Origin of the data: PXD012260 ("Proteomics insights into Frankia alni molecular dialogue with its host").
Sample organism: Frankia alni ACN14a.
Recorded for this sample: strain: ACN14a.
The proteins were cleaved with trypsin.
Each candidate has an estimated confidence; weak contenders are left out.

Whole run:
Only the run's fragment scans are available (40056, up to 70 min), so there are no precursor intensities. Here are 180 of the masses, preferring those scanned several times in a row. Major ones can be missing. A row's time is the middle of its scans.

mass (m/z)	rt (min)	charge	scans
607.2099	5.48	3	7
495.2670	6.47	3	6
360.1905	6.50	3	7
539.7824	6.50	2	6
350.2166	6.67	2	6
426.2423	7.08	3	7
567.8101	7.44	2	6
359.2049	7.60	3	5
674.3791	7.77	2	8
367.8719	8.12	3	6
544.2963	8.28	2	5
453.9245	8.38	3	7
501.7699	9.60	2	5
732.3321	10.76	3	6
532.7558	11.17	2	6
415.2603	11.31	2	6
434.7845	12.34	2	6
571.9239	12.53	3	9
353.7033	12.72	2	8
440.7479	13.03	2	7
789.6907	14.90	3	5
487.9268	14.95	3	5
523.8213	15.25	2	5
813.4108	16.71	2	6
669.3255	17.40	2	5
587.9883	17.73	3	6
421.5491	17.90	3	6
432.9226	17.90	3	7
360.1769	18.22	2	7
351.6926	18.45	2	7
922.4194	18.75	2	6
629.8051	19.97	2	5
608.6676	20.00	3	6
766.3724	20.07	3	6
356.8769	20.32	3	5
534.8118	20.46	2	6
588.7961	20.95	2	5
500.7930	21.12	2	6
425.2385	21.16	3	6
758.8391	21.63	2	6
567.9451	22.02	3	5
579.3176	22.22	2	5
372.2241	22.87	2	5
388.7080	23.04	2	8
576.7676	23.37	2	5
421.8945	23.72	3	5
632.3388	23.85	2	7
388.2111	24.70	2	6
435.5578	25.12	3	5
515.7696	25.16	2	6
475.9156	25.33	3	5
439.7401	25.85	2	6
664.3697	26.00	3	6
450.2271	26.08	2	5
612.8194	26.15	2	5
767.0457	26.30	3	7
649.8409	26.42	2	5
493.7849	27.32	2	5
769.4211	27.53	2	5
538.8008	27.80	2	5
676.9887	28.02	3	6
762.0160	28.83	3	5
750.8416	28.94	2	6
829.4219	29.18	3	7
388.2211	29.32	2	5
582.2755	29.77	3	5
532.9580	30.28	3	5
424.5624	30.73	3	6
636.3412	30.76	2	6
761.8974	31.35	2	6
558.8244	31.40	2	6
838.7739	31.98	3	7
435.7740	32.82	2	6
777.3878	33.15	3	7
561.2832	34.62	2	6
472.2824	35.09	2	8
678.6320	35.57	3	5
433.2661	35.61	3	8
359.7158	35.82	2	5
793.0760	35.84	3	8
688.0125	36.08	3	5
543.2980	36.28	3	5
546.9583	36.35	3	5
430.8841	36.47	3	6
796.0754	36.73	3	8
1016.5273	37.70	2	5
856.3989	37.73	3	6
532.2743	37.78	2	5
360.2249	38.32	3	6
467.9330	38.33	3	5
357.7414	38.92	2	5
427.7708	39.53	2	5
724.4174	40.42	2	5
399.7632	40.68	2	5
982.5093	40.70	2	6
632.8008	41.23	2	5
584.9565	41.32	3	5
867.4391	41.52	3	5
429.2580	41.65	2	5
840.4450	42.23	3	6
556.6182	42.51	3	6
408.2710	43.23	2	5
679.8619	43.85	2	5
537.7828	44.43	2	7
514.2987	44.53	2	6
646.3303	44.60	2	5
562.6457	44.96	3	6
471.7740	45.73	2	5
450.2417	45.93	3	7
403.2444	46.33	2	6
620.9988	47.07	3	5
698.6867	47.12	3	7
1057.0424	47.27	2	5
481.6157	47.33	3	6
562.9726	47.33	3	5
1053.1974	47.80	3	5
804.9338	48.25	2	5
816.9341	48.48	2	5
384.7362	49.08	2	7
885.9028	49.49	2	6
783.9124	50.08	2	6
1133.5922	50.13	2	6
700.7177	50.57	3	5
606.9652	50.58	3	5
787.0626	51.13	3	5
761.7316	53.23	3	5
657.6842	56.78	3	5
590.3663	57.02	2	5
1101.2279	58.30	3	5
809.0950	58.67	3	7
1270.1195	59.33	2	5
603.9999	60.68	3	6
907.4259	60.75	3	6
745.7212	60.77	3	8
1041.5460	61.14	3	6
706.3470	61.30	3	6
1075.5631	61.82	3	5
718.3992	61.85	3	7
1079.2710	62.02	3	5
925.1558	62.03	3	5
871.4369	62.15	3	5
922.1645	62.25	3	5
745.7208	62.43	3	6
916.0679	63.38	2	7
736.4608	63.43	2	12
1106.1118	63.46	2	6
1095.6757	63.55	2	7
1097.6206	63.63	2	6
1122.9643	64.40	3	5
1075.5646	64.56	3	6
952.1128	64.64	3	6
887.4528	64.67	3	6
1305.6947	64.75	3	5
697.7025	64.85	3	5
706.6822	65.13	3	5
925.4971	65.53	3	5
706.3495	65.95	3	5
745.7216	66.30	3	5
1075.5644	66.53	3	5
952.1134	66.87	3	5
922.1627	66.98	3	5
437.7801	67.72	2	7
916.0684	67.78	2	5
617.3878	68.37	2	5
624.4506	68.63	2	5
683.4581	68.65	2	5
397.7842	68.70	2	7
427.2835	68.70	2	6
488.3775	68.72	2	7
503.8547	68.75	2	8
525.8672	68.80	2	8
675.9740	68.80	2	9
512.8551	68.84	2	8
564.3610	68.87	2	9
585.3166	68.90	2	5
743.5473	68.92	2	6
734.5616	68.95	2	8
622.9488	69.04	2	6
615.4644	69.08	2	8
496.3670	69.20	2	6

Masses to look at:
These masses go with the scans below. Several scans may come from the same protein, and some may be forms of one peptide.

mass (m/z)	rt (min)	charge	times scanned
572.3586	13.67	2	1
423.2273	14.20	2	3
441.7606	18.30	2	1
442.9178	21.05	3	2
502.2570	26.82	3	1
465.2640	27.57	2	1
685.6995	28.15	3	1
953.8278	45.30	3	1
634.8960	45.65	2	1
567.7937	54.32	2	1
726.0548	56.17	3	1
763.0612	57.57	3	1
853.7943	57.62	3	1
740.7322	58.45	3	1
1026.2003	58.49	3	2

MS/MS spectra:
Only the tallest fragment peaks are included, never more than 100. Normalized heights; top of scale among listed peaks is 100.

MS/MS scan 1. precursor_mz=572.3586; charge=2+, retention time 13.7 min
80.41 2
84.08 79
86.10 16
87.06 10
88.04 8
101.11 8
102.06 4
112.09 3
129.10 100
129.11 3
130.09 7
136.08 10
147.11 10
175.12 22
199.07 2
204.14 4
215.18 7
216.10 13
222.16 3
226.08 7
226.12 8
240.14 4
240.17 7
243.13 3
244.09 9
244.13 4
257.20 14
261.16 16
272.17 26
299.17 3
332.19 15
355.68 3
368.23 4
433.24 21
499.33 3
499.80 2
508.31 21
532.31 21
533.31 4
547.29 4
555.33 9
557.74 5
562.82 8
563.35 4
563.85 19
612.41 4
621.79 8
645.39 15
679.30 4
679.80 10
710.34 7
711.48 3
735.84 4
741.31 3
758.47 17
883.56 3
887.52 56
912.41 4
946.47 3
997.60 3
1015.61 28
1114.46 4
Fragment assignments: imm. K-NH3 = 84.08, imm. L/I = 86.10, a1 = 101.11, imm. E = 102.06, y1-H2O = 129.10, y1-NH3 = 130.09, y1 = 147.11, y2 = 204.14, b2-NH3 = 240.17, internal-EL = 243.13, y3-NH3 = 244.13, b2 = 257.20, y3 = 261.16, y4 = 332.19, b3-H2O = 368.23, y5 = 433.24, b4 = 499.33, y10-NH3^2 = 499.80, y10^2 = 508.31, y6 = 532.31, parent-H2O^2 = 563.35, parent-NH3^2 = 563.85, b5 = 612.41, y7 = 645.39, b6 = 711.48, y8 = 758.47, b8 = 883.56, y9 = 887.52, b10 = 997.60, y10 = 1015.61
Call: KKELLVTAGGK (very strong, 99%)

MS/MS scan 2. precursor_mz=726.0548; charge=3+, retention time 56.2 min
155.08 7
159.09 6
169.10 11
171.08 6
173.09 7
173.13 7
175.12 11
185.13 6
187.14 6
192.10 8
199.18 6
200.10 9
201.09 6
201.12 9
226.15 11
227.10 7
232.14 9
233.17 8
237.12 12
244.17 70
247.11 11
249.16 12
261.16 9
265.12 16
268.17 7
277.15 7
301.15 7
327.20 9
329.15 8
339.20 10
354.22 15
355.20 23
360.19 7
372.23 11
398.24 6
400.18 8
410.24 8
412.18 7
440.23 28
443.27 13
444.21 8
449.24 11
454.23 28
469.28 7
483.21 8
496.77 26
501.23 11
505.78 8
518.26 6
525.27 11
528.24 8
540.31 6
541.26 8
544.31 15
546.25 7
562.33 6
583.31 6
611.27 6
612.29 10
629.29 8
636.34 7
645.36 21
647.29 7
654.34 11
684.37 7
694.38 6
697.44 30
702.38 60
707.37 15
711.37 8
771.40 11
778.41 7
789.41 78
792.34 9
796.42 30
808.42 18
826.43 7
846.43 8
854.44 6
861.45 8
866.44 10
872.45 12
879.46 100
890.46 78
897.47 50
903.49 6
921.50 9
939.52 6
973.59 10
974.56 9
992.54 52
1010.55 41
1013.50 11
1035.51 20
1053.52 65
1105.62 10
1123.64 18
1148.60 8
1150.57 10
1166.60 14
Fragment assignments: internal-AT-H2O = 155.08, b2 = 169.10, internal-AT = 173.09, internal-SL-CO = 173.13, internal-LA = 185.13, internal-AQ = 200.10, internal-SL = 201.12, y2-H2O = 226.15, internal-YT-CO = 237.12, y2 = 244.17, internal-YT-H2O = 247.11, internal-IY-CO = 249.16, internal-YT = 265.12, internal-PLG = 268.17, internal-IY = 277.15, internal-TAQ = 301.15, b4 = 339.20, y3-H2O = 354.22, y3-NH3 = 355.20, y3 = 372.23, b5 = 410.24, y4 = 443.27, internal-PLGAD = 454.23, y10-H2O^2 = 518.26, b6 = 525.27, internal-PLGADS = 541.26, y5 = 544.31, b7 = 612.29, y6 = 645.36, y7-H2O = 684.37, y7 = 702.38, b8-H2O = 707.37, y8-H2O = 771.40, b9-H2O = 778.41, y8 = 789.41, b9 = 796.42, y9-H2O = 872.45, b10-H2O = 879.46, y9 = 890.46, b10 = 897.47, b11-H2O = 992.54, b11 = 1010.55, y10-H2O = 1035.51, y10 = 1053.52, b12-H2O = 1105.62, b12 = 1123.64, y11-H2O = 1148.60, y11 = 1166.60
Call: APLGADSLATIIYTSGTTAQPK (very strong, 99%)

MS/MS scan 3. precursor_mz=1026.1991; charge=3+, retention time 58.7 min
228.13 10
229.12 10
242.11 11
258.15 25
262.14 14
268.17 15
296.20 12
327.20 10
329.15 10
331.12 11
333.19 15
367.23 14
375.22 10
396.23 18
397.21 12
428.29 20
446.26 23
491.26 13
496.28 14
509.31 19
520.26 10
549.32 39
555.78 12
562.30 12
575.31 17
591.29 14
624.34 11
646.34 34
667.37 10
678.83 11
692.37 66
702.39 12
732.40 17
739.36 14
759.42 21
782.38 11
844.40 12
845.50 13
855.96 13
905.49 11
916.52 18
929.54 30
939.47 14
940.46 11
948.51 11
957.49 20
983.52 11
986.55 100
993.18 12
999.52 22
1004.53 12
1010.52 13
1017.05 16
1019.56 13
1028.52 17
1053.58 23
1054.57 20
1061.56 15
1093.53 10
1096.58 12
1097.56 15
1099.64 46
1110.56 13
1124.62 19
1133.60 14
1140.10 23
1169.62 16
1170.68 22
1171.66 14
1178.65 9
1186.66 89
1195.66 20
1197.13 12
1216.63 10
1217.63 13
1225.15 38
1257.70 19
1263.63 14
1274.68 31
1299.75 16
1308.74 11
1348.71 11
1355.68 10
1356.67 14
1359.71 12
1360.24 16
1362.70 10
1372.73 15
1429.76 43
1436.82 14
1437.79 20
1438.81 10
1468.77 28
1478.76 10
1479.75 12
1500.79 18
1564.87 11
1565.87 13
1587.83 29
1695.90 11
Fragment assignments: internal-PVA = 268.17, b3 = 296.20, internal-AEQ = 329.15, y2 = 333.19, b4 = 367.23, internal-PVAE = 397.21, y4 = 491.26, b5 = 496.28, y5 = 562.30, b6 = 624.34, y7 = 732.40, b7 = 739.36, y8 = 845.50, y9 = 916.52, y19^2 = 983.52, y20-NH3^2 = 1010.52, y10 = 1053.58, y21^2 = 1054.57, y11 = 1124.62, y23^2 = 1133.60, y12-NH3 = 1178.65, y12 = 1195.66, y25-H2O^2 = 1217.63, y13 = 1308.74, y14 = 1468.77, y30-H2O^2 = 1479.75, y16 = 1695.90
Call: VPVAEQDASAAAAAQNIC(cam)LAAHALGLASAWK at M+1 (very strong, 99%)

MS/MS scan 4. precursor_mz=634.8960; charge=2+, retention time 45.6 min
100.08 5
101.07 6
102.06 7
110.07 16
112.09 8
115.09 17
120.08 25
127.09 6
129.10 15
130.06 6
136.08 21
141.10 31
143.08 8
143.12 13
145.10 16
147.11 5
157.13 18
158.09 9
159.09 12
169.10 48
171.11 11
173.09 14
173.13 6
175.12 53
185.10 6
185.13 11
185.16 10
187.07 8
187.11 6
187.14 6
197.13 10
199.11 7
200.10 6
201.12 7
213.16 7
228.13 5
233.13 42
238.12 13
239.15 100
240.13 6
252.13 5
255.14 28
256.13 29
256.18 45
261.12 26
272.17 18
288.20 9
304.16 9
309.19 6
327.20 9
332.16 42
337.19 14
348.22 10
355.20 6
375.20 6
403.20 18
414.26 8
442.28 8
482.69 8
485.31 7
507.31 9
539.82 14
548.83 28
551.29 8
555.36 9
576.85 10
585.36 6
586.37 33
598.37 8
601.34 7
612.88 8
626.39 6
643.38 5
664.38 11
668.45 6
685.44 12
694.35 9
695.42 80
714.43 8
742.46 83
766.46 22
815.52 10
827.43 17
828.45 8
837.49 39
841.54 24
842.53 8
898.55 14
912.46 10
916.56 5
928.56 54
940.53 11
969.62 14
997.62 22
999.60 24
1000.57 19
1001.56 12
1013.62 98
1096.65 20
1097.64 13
Fragment assignments: imm. R-NH3 = 112.09, imm. F = 120.08, y1-NH3 = 158.09, y1 = 175.12, b2-NH3 = 239.15, y2-NH3 = 255.14, b2 = 256.18, y2 = 272.17, b7^2 = 414.26, y4 = 442.28, y9^2 = 507.31, y5 = 555.36, y10-NH3^2 = 576.85, y10^2 = 585.36, b5 = 601.34, parent-NH3^2 = 626.39, internal-PTFLLA = 643.38, y6 = 668.45, b6 = 714.43, y7 = 815.52, b8 = 898.55, y8 = 916.56, b9 = 997.62, y9 = 1013.62
Call: VRPTFLLAVPR (very strong, 99%)
Probably co-isolated: GIPYAAPPVGGLR/2 at m/z 634.36, with b2 = 171.11, y2 = 288.20, y6 = 598.37, y7 = 695.42, y8 = 766.46, y9 = 837.49

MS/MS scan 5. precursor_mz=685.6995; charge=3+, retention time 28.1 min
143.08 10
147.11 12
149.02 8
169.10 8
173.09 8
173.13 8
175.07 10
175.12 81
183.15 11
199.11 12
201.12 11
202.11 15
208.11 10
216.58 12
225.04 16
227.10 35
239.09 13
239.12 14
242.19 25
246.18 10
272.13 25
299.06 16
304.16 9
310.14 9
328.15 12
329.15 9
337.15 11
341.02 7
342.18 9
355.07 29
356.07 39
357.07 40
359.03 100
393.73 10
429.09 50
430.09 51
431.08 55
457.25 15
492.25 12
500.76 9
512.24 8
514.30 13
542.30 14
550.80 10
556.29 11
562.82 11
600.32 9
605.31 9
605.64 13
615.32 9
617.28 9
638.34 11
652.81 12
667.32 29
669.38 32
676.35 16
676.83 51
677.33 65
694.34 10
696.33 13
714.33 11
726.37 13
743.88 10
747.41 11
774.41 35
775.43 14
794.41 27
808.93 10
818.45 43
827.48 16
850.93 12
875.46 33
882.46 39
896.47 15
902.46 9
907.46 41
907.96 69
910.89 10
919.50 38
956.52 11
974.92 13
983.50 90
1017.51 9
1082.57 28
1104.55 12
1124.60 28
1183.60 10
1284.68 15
Fragment assignments: none made
Call: unassigned

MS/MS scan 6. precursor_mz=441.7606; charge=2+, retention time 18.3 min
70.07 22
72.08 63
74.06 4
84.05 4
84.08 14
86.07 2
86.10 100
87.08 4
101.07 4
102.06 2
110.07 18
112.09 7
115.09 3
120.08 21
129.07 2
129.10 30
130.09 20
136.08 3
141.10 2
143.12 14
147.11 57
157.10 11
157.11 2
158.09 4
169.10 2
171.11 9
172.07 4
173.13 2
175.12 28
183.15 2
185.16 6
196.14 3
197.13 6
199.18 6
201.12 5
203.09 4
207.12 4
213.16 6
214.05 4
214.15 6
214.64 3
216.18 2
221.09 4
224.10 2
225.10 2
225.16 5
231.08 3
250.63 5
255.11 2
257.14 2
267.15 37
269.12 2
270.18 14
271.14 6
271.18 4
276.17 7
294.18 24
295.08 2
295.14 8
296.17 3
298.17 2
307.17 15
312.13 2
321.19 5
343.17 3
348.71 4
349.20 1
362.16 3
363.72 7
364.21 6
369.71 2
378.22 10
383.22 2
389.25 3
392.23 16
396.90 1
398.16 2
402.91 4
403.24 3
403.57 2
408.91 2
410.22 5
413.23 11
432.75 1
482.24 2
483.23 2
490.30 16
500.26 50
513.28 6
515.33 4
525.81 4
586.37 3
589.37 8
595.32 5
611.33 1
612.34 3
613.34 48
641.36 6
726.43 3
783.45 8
Fragment assignments: imm. V = 72.08, imm. T = 74.06, imm. L/I = 86.10, imm. H = 110.07, imm. R-NH3 = 112.09, a2 = 129.10, internal-GI-CO = 143.12, b2 = 157.10, y1-H2O = 157.11, y1-NH3 = 158.09, internal-GI = 171.11, internal-LS-CO = 173.13, y1 = 175.12, internal-LS = 201.12, internal-SH = 225.10, y4^2 = 250.63, b3 = 270.18, y2 = 276.17, y5-H2O^2 = 298.17, y5^2 = 307.17, y6^2 = 363.72, y7-H2O^2 = 383.22, y7^2 = 392.23, y3 = 413.23, parent-H2O^2 = 432.75, y4-H2O = 482.24, y4-NH3 = 483.23, y4 = 500.26, y5 = 613.34, y6 = 726.43, y7 = 783.45
Call: VGILSHTR (very strong, 99%)

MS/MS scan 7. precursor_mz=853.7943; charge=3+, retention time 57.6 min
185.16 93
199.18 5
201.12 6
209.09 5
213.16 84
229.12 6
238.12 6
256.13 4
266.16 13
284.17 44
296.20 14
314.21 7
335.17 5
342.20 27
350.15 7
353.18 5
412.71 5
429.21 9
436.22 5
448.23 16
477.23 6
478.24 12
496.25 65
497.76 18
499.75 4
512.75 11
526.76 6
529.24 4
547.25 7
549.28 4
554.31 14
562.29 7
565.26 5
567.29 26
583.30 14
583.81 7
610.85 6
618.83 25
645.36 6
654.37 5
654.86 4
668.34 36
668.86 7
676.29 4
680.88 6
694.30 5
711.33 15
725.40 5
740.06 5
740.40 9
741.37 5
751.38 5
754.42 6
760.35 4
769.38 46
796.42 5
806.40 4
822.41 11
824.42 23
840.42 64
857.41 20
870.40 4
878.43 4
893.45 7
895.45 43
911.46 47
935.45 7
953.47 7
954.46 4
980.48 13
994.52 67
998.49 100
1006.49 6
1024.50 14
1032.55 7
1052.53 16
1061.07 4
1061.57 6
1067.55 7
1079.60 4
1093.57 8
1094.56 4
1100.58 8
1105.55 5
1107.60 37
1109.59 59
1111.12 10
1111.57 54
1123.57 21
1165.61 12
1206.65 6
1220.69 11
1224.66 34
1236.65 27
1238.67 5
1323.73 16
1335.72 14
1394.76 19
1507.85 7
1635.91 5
Fragment assignments: a2 = 185.16, internal-LS = 201.12, b2 = 213.16, internal-VE = 229.12, internal-GPT-H2O = 238.12, internal-GPT = 256.13, y2-H2O = 266.16, y2 = 284.17, a3 = 314.21, b3 = 342.20, internal-PDH = 350.15, internal-PGPT = 353.18, y4-H2O = 478.24, y4 = 496.25, y10^2 = 499.75, y5-H2O = 549.28, y5 = 567.29, y6 = 668.34, y22^3 = 740.06, y22^3 M+1 = 740.40, y7-H2O = 751.38, y15^2 = 754.42, y7 = 769.38, y8-H2O = 822.41, y8 = 840.42, y9-H2O = 893.45, y9 = 911.46, y10-H2O = 980.48, y10 = 998.49, y20^2 = 1032.55, b10 = 1052.53, y21^2 = 1061.07, y21^2 M+1 = 1061.57, y11-H2O = 1093.57, y11-NH3 = 1094.56, y22-H2O^2 = 1100.58, y22^2 = 1109.59, y11 = 1111.57, b11 = 1165.61, y12-H2O = 1206.65, y12 = 1224.66, b12 = 1236.65, y13 = 1323.73, b13 = 1335.72, y14 = 1394.76, y15 = 1507.85, y16 = 1635.91
Call: LVEPGPTTEQLAVLLSAATTAPDHK (very strong, 99%)

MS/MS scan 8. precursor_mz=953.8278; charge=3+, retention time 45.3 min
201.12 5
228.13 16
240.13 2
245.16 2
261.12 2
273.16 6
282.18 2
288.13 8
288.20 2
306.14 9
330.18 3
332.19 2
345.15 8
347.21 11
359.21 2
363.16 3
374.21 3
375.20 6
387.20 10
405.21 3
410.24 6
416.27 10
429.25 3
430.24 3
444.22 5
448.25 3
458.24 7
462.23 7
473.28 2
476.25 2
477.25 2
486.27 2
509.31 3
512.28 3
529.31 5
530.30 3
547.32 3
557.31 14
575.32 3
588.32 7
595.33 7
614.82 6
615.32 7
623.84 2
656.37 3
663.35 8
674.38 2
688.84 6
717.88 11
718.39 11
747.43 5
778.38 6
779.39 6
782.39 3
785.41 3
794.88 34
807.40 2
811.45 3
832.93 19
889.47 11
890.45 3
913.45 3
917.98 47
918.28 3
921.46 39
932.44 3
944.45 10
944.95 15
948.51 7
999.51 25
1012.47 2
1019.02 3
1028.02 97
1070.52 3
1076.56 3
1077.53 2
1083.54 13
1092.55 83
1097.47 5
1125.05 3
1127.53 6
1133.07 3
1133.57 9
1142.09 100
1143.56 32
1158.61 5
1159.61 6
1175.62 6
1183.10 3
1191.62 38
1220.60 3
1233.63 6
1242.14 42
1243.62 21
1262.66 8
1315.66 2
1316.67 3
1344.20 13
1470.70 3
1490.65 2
Fragment assignments: internal-TV = 201.12, b3 = 228.13, internal-APA = 240.13, internal-GFT-H2O = 288.13, internal-GFT = 306.14, a4 = 347.21, b4 = 375.20, internal-GFTV = 405.21, a5 = 448.25, b5-H2O = 458.24, b5 = 476.25, a6 = 547.32, b6-H2O = 557.31, b6 = 575.32, y11^2 = 588.32, y5 = 595.33, y12-NH3^2 = 615.32, y12^2 = 623.84, b7-H2O = 656.37, b7 = 674.38, y14^2 = 717.88, y14^2 M+1 = 718.39, y15^2 = 782.39, b8-H2O = 785.41, y16^2 = 832.93, y17^2 = 889.47, y18^2 = 917.98, y19^2 = 999.51, y20-H2O^2 = 1019.02, y20^2 = 1028.02, y21-H2O^2 = 1083.54, y21^2 = 1092.55, y22-H2O^2 = 1133.07, y22-NH3^2 = 1133.57, y22^2 = 1142.09, y11-NH3 = 1158.61, y11-NH3 M+1 = 1159.61, y11 = 1175.62, y23-NH3^2 = 1183.10, y23^2 = 1191.62, y24-NH3^2 = 1233.63, y24^2 = 1242.14, y25^2 = 1315.66, y13-NH3 = 1316.67, y26^2 = 1344.20
Call: GIGFTVVEGYGLTETSAPAAANRPHSVR at M+2 (very strong, 99%)

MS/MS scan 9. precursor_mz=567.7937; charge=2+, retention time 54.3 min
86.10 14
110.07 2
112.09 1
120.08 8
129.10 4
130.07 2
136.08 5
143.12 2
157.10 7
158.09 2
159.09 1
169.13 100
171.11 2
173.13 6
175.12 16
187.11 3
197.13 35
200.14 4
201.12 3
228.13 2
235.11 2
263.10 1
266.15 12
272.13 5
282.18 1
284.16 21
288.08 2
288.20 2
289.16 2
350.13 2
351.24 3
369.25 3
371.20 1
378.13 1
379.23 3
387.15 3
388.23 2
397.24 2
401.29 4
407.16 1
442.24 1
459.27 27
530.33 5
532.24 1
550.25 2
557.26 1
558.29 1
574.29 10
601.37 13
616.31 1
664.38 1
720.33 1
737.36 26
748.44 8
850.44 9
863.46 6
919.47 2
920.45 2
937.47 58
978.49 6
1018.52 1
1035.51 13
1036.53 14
Fragment assignments: imm. L/I = 86.10, imm. R-NH3 = 112.09, imm. F = 120.08, a2 = 129.10, b2 = 157.10, y1-NH3 = 158.09, y1 = 175.12, internal-GDD = 288.08, y2 = 288.20, internal-DDF = 378.13, b4 = 387.15, y3 = 401.29, y4 = 530.33, y5 = 601.37, y6 = 748.44, y7 = 863.46, y8 = 978.49, y9 = 1035.51
Call: VGDDFAELLR (very strong, 99%)

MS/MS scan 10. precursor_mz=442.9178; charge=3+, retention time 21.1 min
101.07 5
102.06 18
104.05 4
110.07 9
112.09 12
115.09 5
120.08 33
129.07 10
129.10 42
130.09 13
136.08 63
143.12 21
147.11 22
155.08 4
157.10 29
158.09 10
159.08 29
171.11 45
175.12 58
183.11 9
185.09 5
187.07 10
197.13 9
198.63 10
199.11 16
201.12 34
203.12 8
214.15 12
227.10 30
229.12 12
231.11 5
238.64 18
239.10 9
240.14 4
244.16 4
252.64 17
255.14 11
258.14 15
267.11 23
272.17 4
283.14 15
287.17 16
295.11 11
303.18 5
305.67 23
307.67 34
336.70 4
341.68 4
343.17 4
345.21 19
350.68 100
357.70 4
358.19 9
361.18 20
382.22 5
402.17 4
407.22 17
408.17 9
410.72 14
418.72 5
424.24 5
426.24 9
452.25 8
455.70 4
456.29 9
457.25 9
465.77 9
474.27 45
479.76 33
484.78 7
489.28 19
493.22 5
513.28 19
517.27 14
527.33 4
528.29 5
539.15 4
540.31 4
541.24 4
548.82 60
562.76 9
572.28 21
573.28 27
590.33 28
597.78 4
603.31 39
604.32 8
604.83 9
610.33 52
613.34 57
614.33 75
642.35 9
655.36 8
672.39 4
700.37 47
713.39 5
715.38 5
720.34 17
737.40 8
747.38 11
Fragment assignments: imm. Q = 101.07, imm. E = 102.06, imm. R-NH3 = 112.09, y1-NH3 = 158.09, y1 = 175.12, a2 = 201.12, b2 = 229.12, y8-H2O^2 = 426.24, y4 = 456.29, y9^2 = 484.78, y5 = 527.33, y10-NH3^2 = 540.31, y10^2 = 548.82, y11^2 = 613.34, y7 = 713.39
Call: VEQVRGEAPALR at M+2 (very strong, 99%)

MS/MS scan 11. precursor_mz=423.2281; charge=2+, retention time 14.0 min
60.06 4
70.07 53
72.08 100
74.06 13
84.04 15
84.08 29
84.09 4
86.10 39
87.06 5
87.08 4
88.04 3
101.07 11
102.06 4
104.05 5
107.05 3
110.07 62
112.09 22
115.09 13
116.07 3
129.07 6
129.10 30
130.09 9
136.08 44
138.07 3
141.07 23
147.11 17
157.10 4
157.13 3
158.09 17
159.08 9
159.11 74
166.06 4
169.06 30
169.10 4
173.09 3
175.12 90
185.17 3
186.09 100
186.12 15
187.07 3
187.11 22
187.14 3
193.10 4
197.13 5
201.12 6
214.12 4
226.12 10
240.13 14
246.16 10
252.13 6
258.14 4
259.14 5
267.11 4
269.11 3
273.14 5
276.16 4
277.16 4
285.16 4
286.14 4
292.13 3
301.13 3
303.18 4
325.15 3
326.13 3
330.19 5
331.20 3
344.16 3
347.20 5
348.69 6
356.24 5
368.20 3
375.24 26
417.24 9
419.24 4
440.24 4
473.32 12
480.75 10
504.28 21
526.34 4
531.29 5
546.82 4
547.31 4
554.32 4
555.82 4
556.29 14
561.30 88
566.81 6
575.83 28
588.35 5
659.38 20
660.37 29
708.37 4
Fragment assignments: imm. V = 72.08, imm. T = 74.06, imm. E-H2O = 84.04, imm. N = 87.06, imm. E = 102.06, imm. R-NH3 = 112.09, a2 = 158.09, b2-NH3 = 169.06, y1 = 175.12, b2 = 186.09, y2-NH3 = 259.14, b3 = 285.16, internal-VGE = 286.14, b4-NH3 = 325.15, y3 = 375.24, y4 = 504.28, y5 = 561.30, y6 = 660.37
Call: ANVGEVTR (very strong, 99%)

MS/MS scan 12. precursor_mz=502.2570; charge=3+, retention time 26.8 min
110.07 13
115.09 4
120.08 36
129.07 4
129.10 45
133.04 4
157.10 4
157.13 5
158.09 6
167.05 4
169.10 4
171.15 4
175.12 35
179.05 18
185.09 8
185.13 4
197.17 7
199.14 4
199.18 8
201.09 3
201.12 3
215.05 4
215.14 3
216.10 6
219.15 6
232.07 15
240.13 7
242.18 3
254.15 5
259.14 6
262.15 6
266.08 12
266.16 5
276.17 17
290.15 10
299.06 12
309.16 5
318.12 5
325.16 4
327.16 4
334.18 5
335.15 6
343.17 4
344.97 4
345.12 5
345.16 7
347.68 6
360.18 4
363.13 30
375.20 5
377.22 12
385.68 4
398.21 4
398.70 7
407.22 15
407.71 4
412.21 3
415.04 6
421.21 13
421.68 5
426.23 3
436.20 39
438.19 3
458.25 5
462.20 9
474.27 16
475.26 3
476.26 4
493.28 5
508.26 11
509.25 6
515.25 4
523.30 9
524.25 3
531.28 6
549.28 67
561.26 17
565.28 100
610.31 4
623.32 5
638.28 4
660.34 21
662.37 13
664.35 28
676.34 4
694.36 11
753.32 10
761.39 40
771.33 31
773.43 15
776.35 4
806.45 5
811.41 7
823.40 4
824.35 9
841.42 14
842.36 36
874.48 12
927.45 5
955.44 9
Fragment assignments: imm. H = 110.07, imm. F = 120.08, y1-NH3 = 158.09, y1 = 175.12, y2-NH3 = 259.14, b2 = 266.16, y2 = 276.17, b6^2 = 347.68, y3-NH3 = 360.18, y3 = 377.22, b7-H2O^2 = 412.21, b7^2 = 421.21, y4 = 508.26, y5 = 565.28, y6 = 664.35, b6-H2O = 676.34, b6 = 694.36, y7 = 811.41, b7 = 841.42
Call: HKVAEEFVGMTTR (very strong, 98%)
Probably co-isolated: EGRPSEDAILTC(cam)R/3 at m/z 501.91, with y2 = 335.15, b3 = 343.17, y3 = 436.20, y4 = 549.28, y5 = 662.37, b7 = 771.33, b8 = 842.36

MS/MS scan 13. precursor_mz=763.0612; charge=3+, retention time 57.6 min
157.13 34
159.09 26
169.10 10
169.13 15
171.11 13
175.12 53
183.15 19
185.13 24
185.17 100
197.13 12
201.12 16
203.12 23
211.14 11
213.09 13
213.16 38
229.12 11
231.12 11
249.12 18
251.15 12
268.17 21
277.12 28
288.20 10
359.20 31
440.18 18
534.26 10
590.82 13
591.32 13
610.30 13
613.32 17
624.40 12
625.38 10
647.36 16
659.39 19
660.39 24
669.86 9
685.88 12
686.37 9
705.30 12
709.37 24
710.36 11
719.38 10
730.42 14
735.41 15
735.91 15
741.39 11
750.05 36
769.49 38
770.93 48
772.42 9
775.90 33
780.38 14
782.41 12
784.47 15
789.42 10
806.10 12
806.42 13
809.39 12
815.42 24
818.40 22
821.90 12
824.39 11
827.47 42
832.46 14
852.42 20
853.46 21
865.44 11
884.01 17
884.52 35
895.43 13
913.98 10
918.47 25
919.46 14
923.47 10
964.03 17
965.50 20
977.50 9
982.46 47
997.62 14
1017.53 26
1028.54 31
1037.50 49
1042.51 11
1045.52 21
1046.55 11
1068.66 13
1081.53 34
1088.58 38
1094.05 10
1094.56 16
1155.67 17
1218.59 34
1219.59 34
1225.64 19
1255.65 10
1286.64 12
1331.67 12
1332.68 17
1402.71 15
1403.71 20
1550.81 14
Fragment assignments: a2 = 157.13, y1 = 175.12, b2 = 185.13, y2 = 288.20, y10^2 = 613.32, y5 = 660.39, y11^2 = 669.86, b6-H2O = 719.38, y13^2 = 775.90, y6 = 789.42, y14^2 = 832.46, y15^2 = 913.98, y7 = 918.47, y8 = 1017.53, y9 = 1088.58, y10 = 1225.64, y13 = 1550.81
Call: ALFEYLPDIHAVEEPQFLR (very strong, 99%)

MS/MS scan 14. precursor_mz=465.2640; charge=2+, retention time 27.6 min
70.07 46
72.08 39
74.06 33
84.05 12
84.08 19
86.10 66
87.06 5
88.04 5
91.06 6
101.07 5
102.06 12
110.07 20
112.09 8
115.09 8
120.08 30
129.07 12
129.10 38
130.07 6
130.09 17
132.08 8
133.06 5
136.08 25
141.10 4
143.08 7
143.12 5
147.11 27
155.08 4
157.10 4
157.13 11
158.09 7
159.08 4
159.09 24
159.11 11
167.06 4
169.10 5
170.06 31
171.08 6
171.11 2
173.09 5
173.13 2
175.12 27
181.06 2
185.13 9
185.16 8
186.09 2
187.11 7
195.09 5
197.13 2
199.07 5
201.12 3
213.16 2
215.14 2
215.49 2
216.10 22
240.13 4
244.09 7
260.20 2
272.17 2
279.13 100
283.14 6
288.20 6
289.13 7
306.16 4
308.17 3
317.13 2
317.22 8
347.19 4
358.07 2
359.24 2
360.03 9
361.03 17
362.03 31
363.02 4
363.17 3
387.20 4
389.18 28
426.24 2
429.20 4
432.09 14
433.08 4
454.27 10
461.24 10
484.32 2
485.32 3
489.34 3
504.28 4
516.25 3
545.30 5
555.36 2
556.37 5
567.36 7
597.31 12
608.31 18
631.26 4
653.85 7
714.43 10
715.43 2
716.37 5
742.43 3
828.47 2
Fragment assignments: a1 = 74.06, imm. K-NH3 = 84.08, imm. L/I = 86.10, imm. N = 87.06, imm. H = 110.07, imm. F = 120.08, y1-H2O = 129.10, y1-NH3 = 130.09, y1 = 147.11, b2-NH3 = 199.07, b2 = 216.10, y2 = 260.20, internal-LHG = 308.17, y3 = 317.22, b3 = 363.17, y4 = 454.27, y5 = 567.36, y6 = 714.43, y7 = 828.47
Call: TNFLHGIK (very strong, 99%)

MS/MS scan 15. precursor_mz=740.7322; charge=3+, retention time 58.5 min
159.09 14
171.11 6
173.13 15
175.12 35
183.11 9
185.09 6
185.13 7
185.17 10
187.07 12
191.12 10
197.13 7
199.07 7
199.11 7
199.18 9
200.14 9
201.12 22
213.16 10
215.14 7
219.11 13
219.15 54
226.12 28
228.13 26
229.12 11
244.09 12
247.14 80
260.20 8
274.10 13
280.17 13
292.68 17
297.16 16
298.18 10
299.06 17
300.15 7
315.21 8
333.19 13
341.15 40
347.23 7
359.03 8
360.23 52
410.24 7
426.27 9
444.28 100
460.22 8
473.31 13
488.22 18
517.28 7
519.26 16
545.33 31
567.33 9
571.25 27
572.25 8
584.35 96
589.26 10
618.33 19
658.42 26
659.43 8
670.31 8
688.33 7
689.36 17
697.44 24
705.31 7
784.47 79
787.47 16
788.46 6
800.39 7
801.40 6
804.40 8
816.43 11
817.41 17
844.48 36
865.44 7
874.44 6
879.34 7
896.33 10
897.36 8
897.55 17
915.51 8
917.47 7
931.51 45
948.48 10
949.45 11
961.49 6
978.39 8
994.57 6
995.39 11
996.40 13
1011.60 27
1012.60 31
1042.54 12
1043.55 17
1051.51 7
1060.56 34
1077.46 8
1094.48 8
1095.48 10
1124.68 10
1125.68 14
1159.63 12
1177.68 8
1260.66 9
Fragment assignments: a2 = 219.15, b2 = 247.14, y2 = 260.20, internal-ESG = 274.10, internal-PSL-H2O = 280.17, internal-PSL = 298.18, internal-GEL = 300.15, internal-PQD = 341.15, y3 = 347.23, b3 = 360.23, y4-H2O = 426.27, y4 = 444.28, b4 = 473.31, internal-PQDF = 488.22, y5 = 545.33, internal-PQDFT = 589.26, y6 = 658.42, internal-PQDFTV = 688.33, y7 = 787.47, y15-NH3^2 = 817.41, y8 = 844.48, y16-H2O^2 = 865.44, y16^2 = 874.44, y9 = 931.51, y10-H2O = 1042.54, b9-H2O = 1043.55, y10 = 1060.56, y11 = 1159.63, y12 = 1260.66
Call: FVILPQDFTVESGELTPSLK (very strong, 99%)

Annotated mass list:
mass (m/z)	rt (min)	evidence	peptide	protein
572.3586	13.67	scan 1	KKELLVTAGGK	Acyl-CoA synthetase (Q0RFK5)
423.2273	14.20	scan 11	ANVGEVTR	Cytochrome P450 (Q0RKD7)
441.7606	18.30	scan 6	VGILSHTR	Acyl-CoA synthetase (Q0RFK5)
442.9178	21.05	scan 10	VEQVRGEAPALR at M+2	Acyl-CoA synthetase (Q0RFK5)
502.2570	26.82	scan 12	HKVAEEFVGMTTR	Acyl-CoA synthetase (Q0RFK5)
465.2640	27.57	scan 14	TNFLHGIK	Cytochrome P450 (Q0RKD7)
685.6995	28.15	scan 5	unknown	-
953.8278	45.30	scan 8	GIGFTVVEGYGLTETSAPAAANRPHSVR at M+2	Acyl-CoA synthetase (Q0RFK5)
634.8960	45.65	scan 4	VRPTFLLAVPR	Acyl-CoA synthetase (Q0RFK5)
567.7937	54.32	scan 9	VGDDFAELLR	Cytochrome P450 (Q0RKD7)
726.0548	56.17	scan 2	APLGADSLATIIYTSGTTAQPK	Acyl-CoA synthetase (Q0RFK5)
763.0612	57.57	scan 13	ALFEYLPDIHAVEEPQFLR	Cytochrome P450 (Q0RKD7)
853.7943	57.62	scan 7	LVEPGPTTEQLAVLLSAATTAPDHK	Putative NAD(P)H nitroreductase (Q0RUJ5)
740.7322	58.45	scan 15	FVILPQDFTVESGELTPSLK	Acyl-CoA synthetase (Q0RFK5)
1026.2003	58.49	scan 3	VPVAEQDASAAAAAQNIC(cam)LAAHALGLASAWK at M+1	Putative NAD(P)H nitroreductase (Q0RUJ5)

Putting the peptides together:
- Scans 1, 2, 4, 6, 8, 10, 12 and 15: 8 peptides of Acyl-CoA synthetase (FRAAL5098, Q0RFK5). These scans cover residues 37-49, 73-80, 132-143, 173-194, 265-275, 363-390, 459-469 and 558-577 of its 601 residues.
- Scans 3 and 7: 2 peptides of Putative NAD(P)H nitroreductase (FRAAL0061, Q0RUJ5). These scans cover residues 16-40 and 102-132 of its 220 residues.
- Scans 9, 11, 13 and 14: 4 peptides of Cytochrome P450 (FRAAL3377, Q0RKD7). These scans cover residues 122-129, 201-210 and 381-407 of its 420 residues.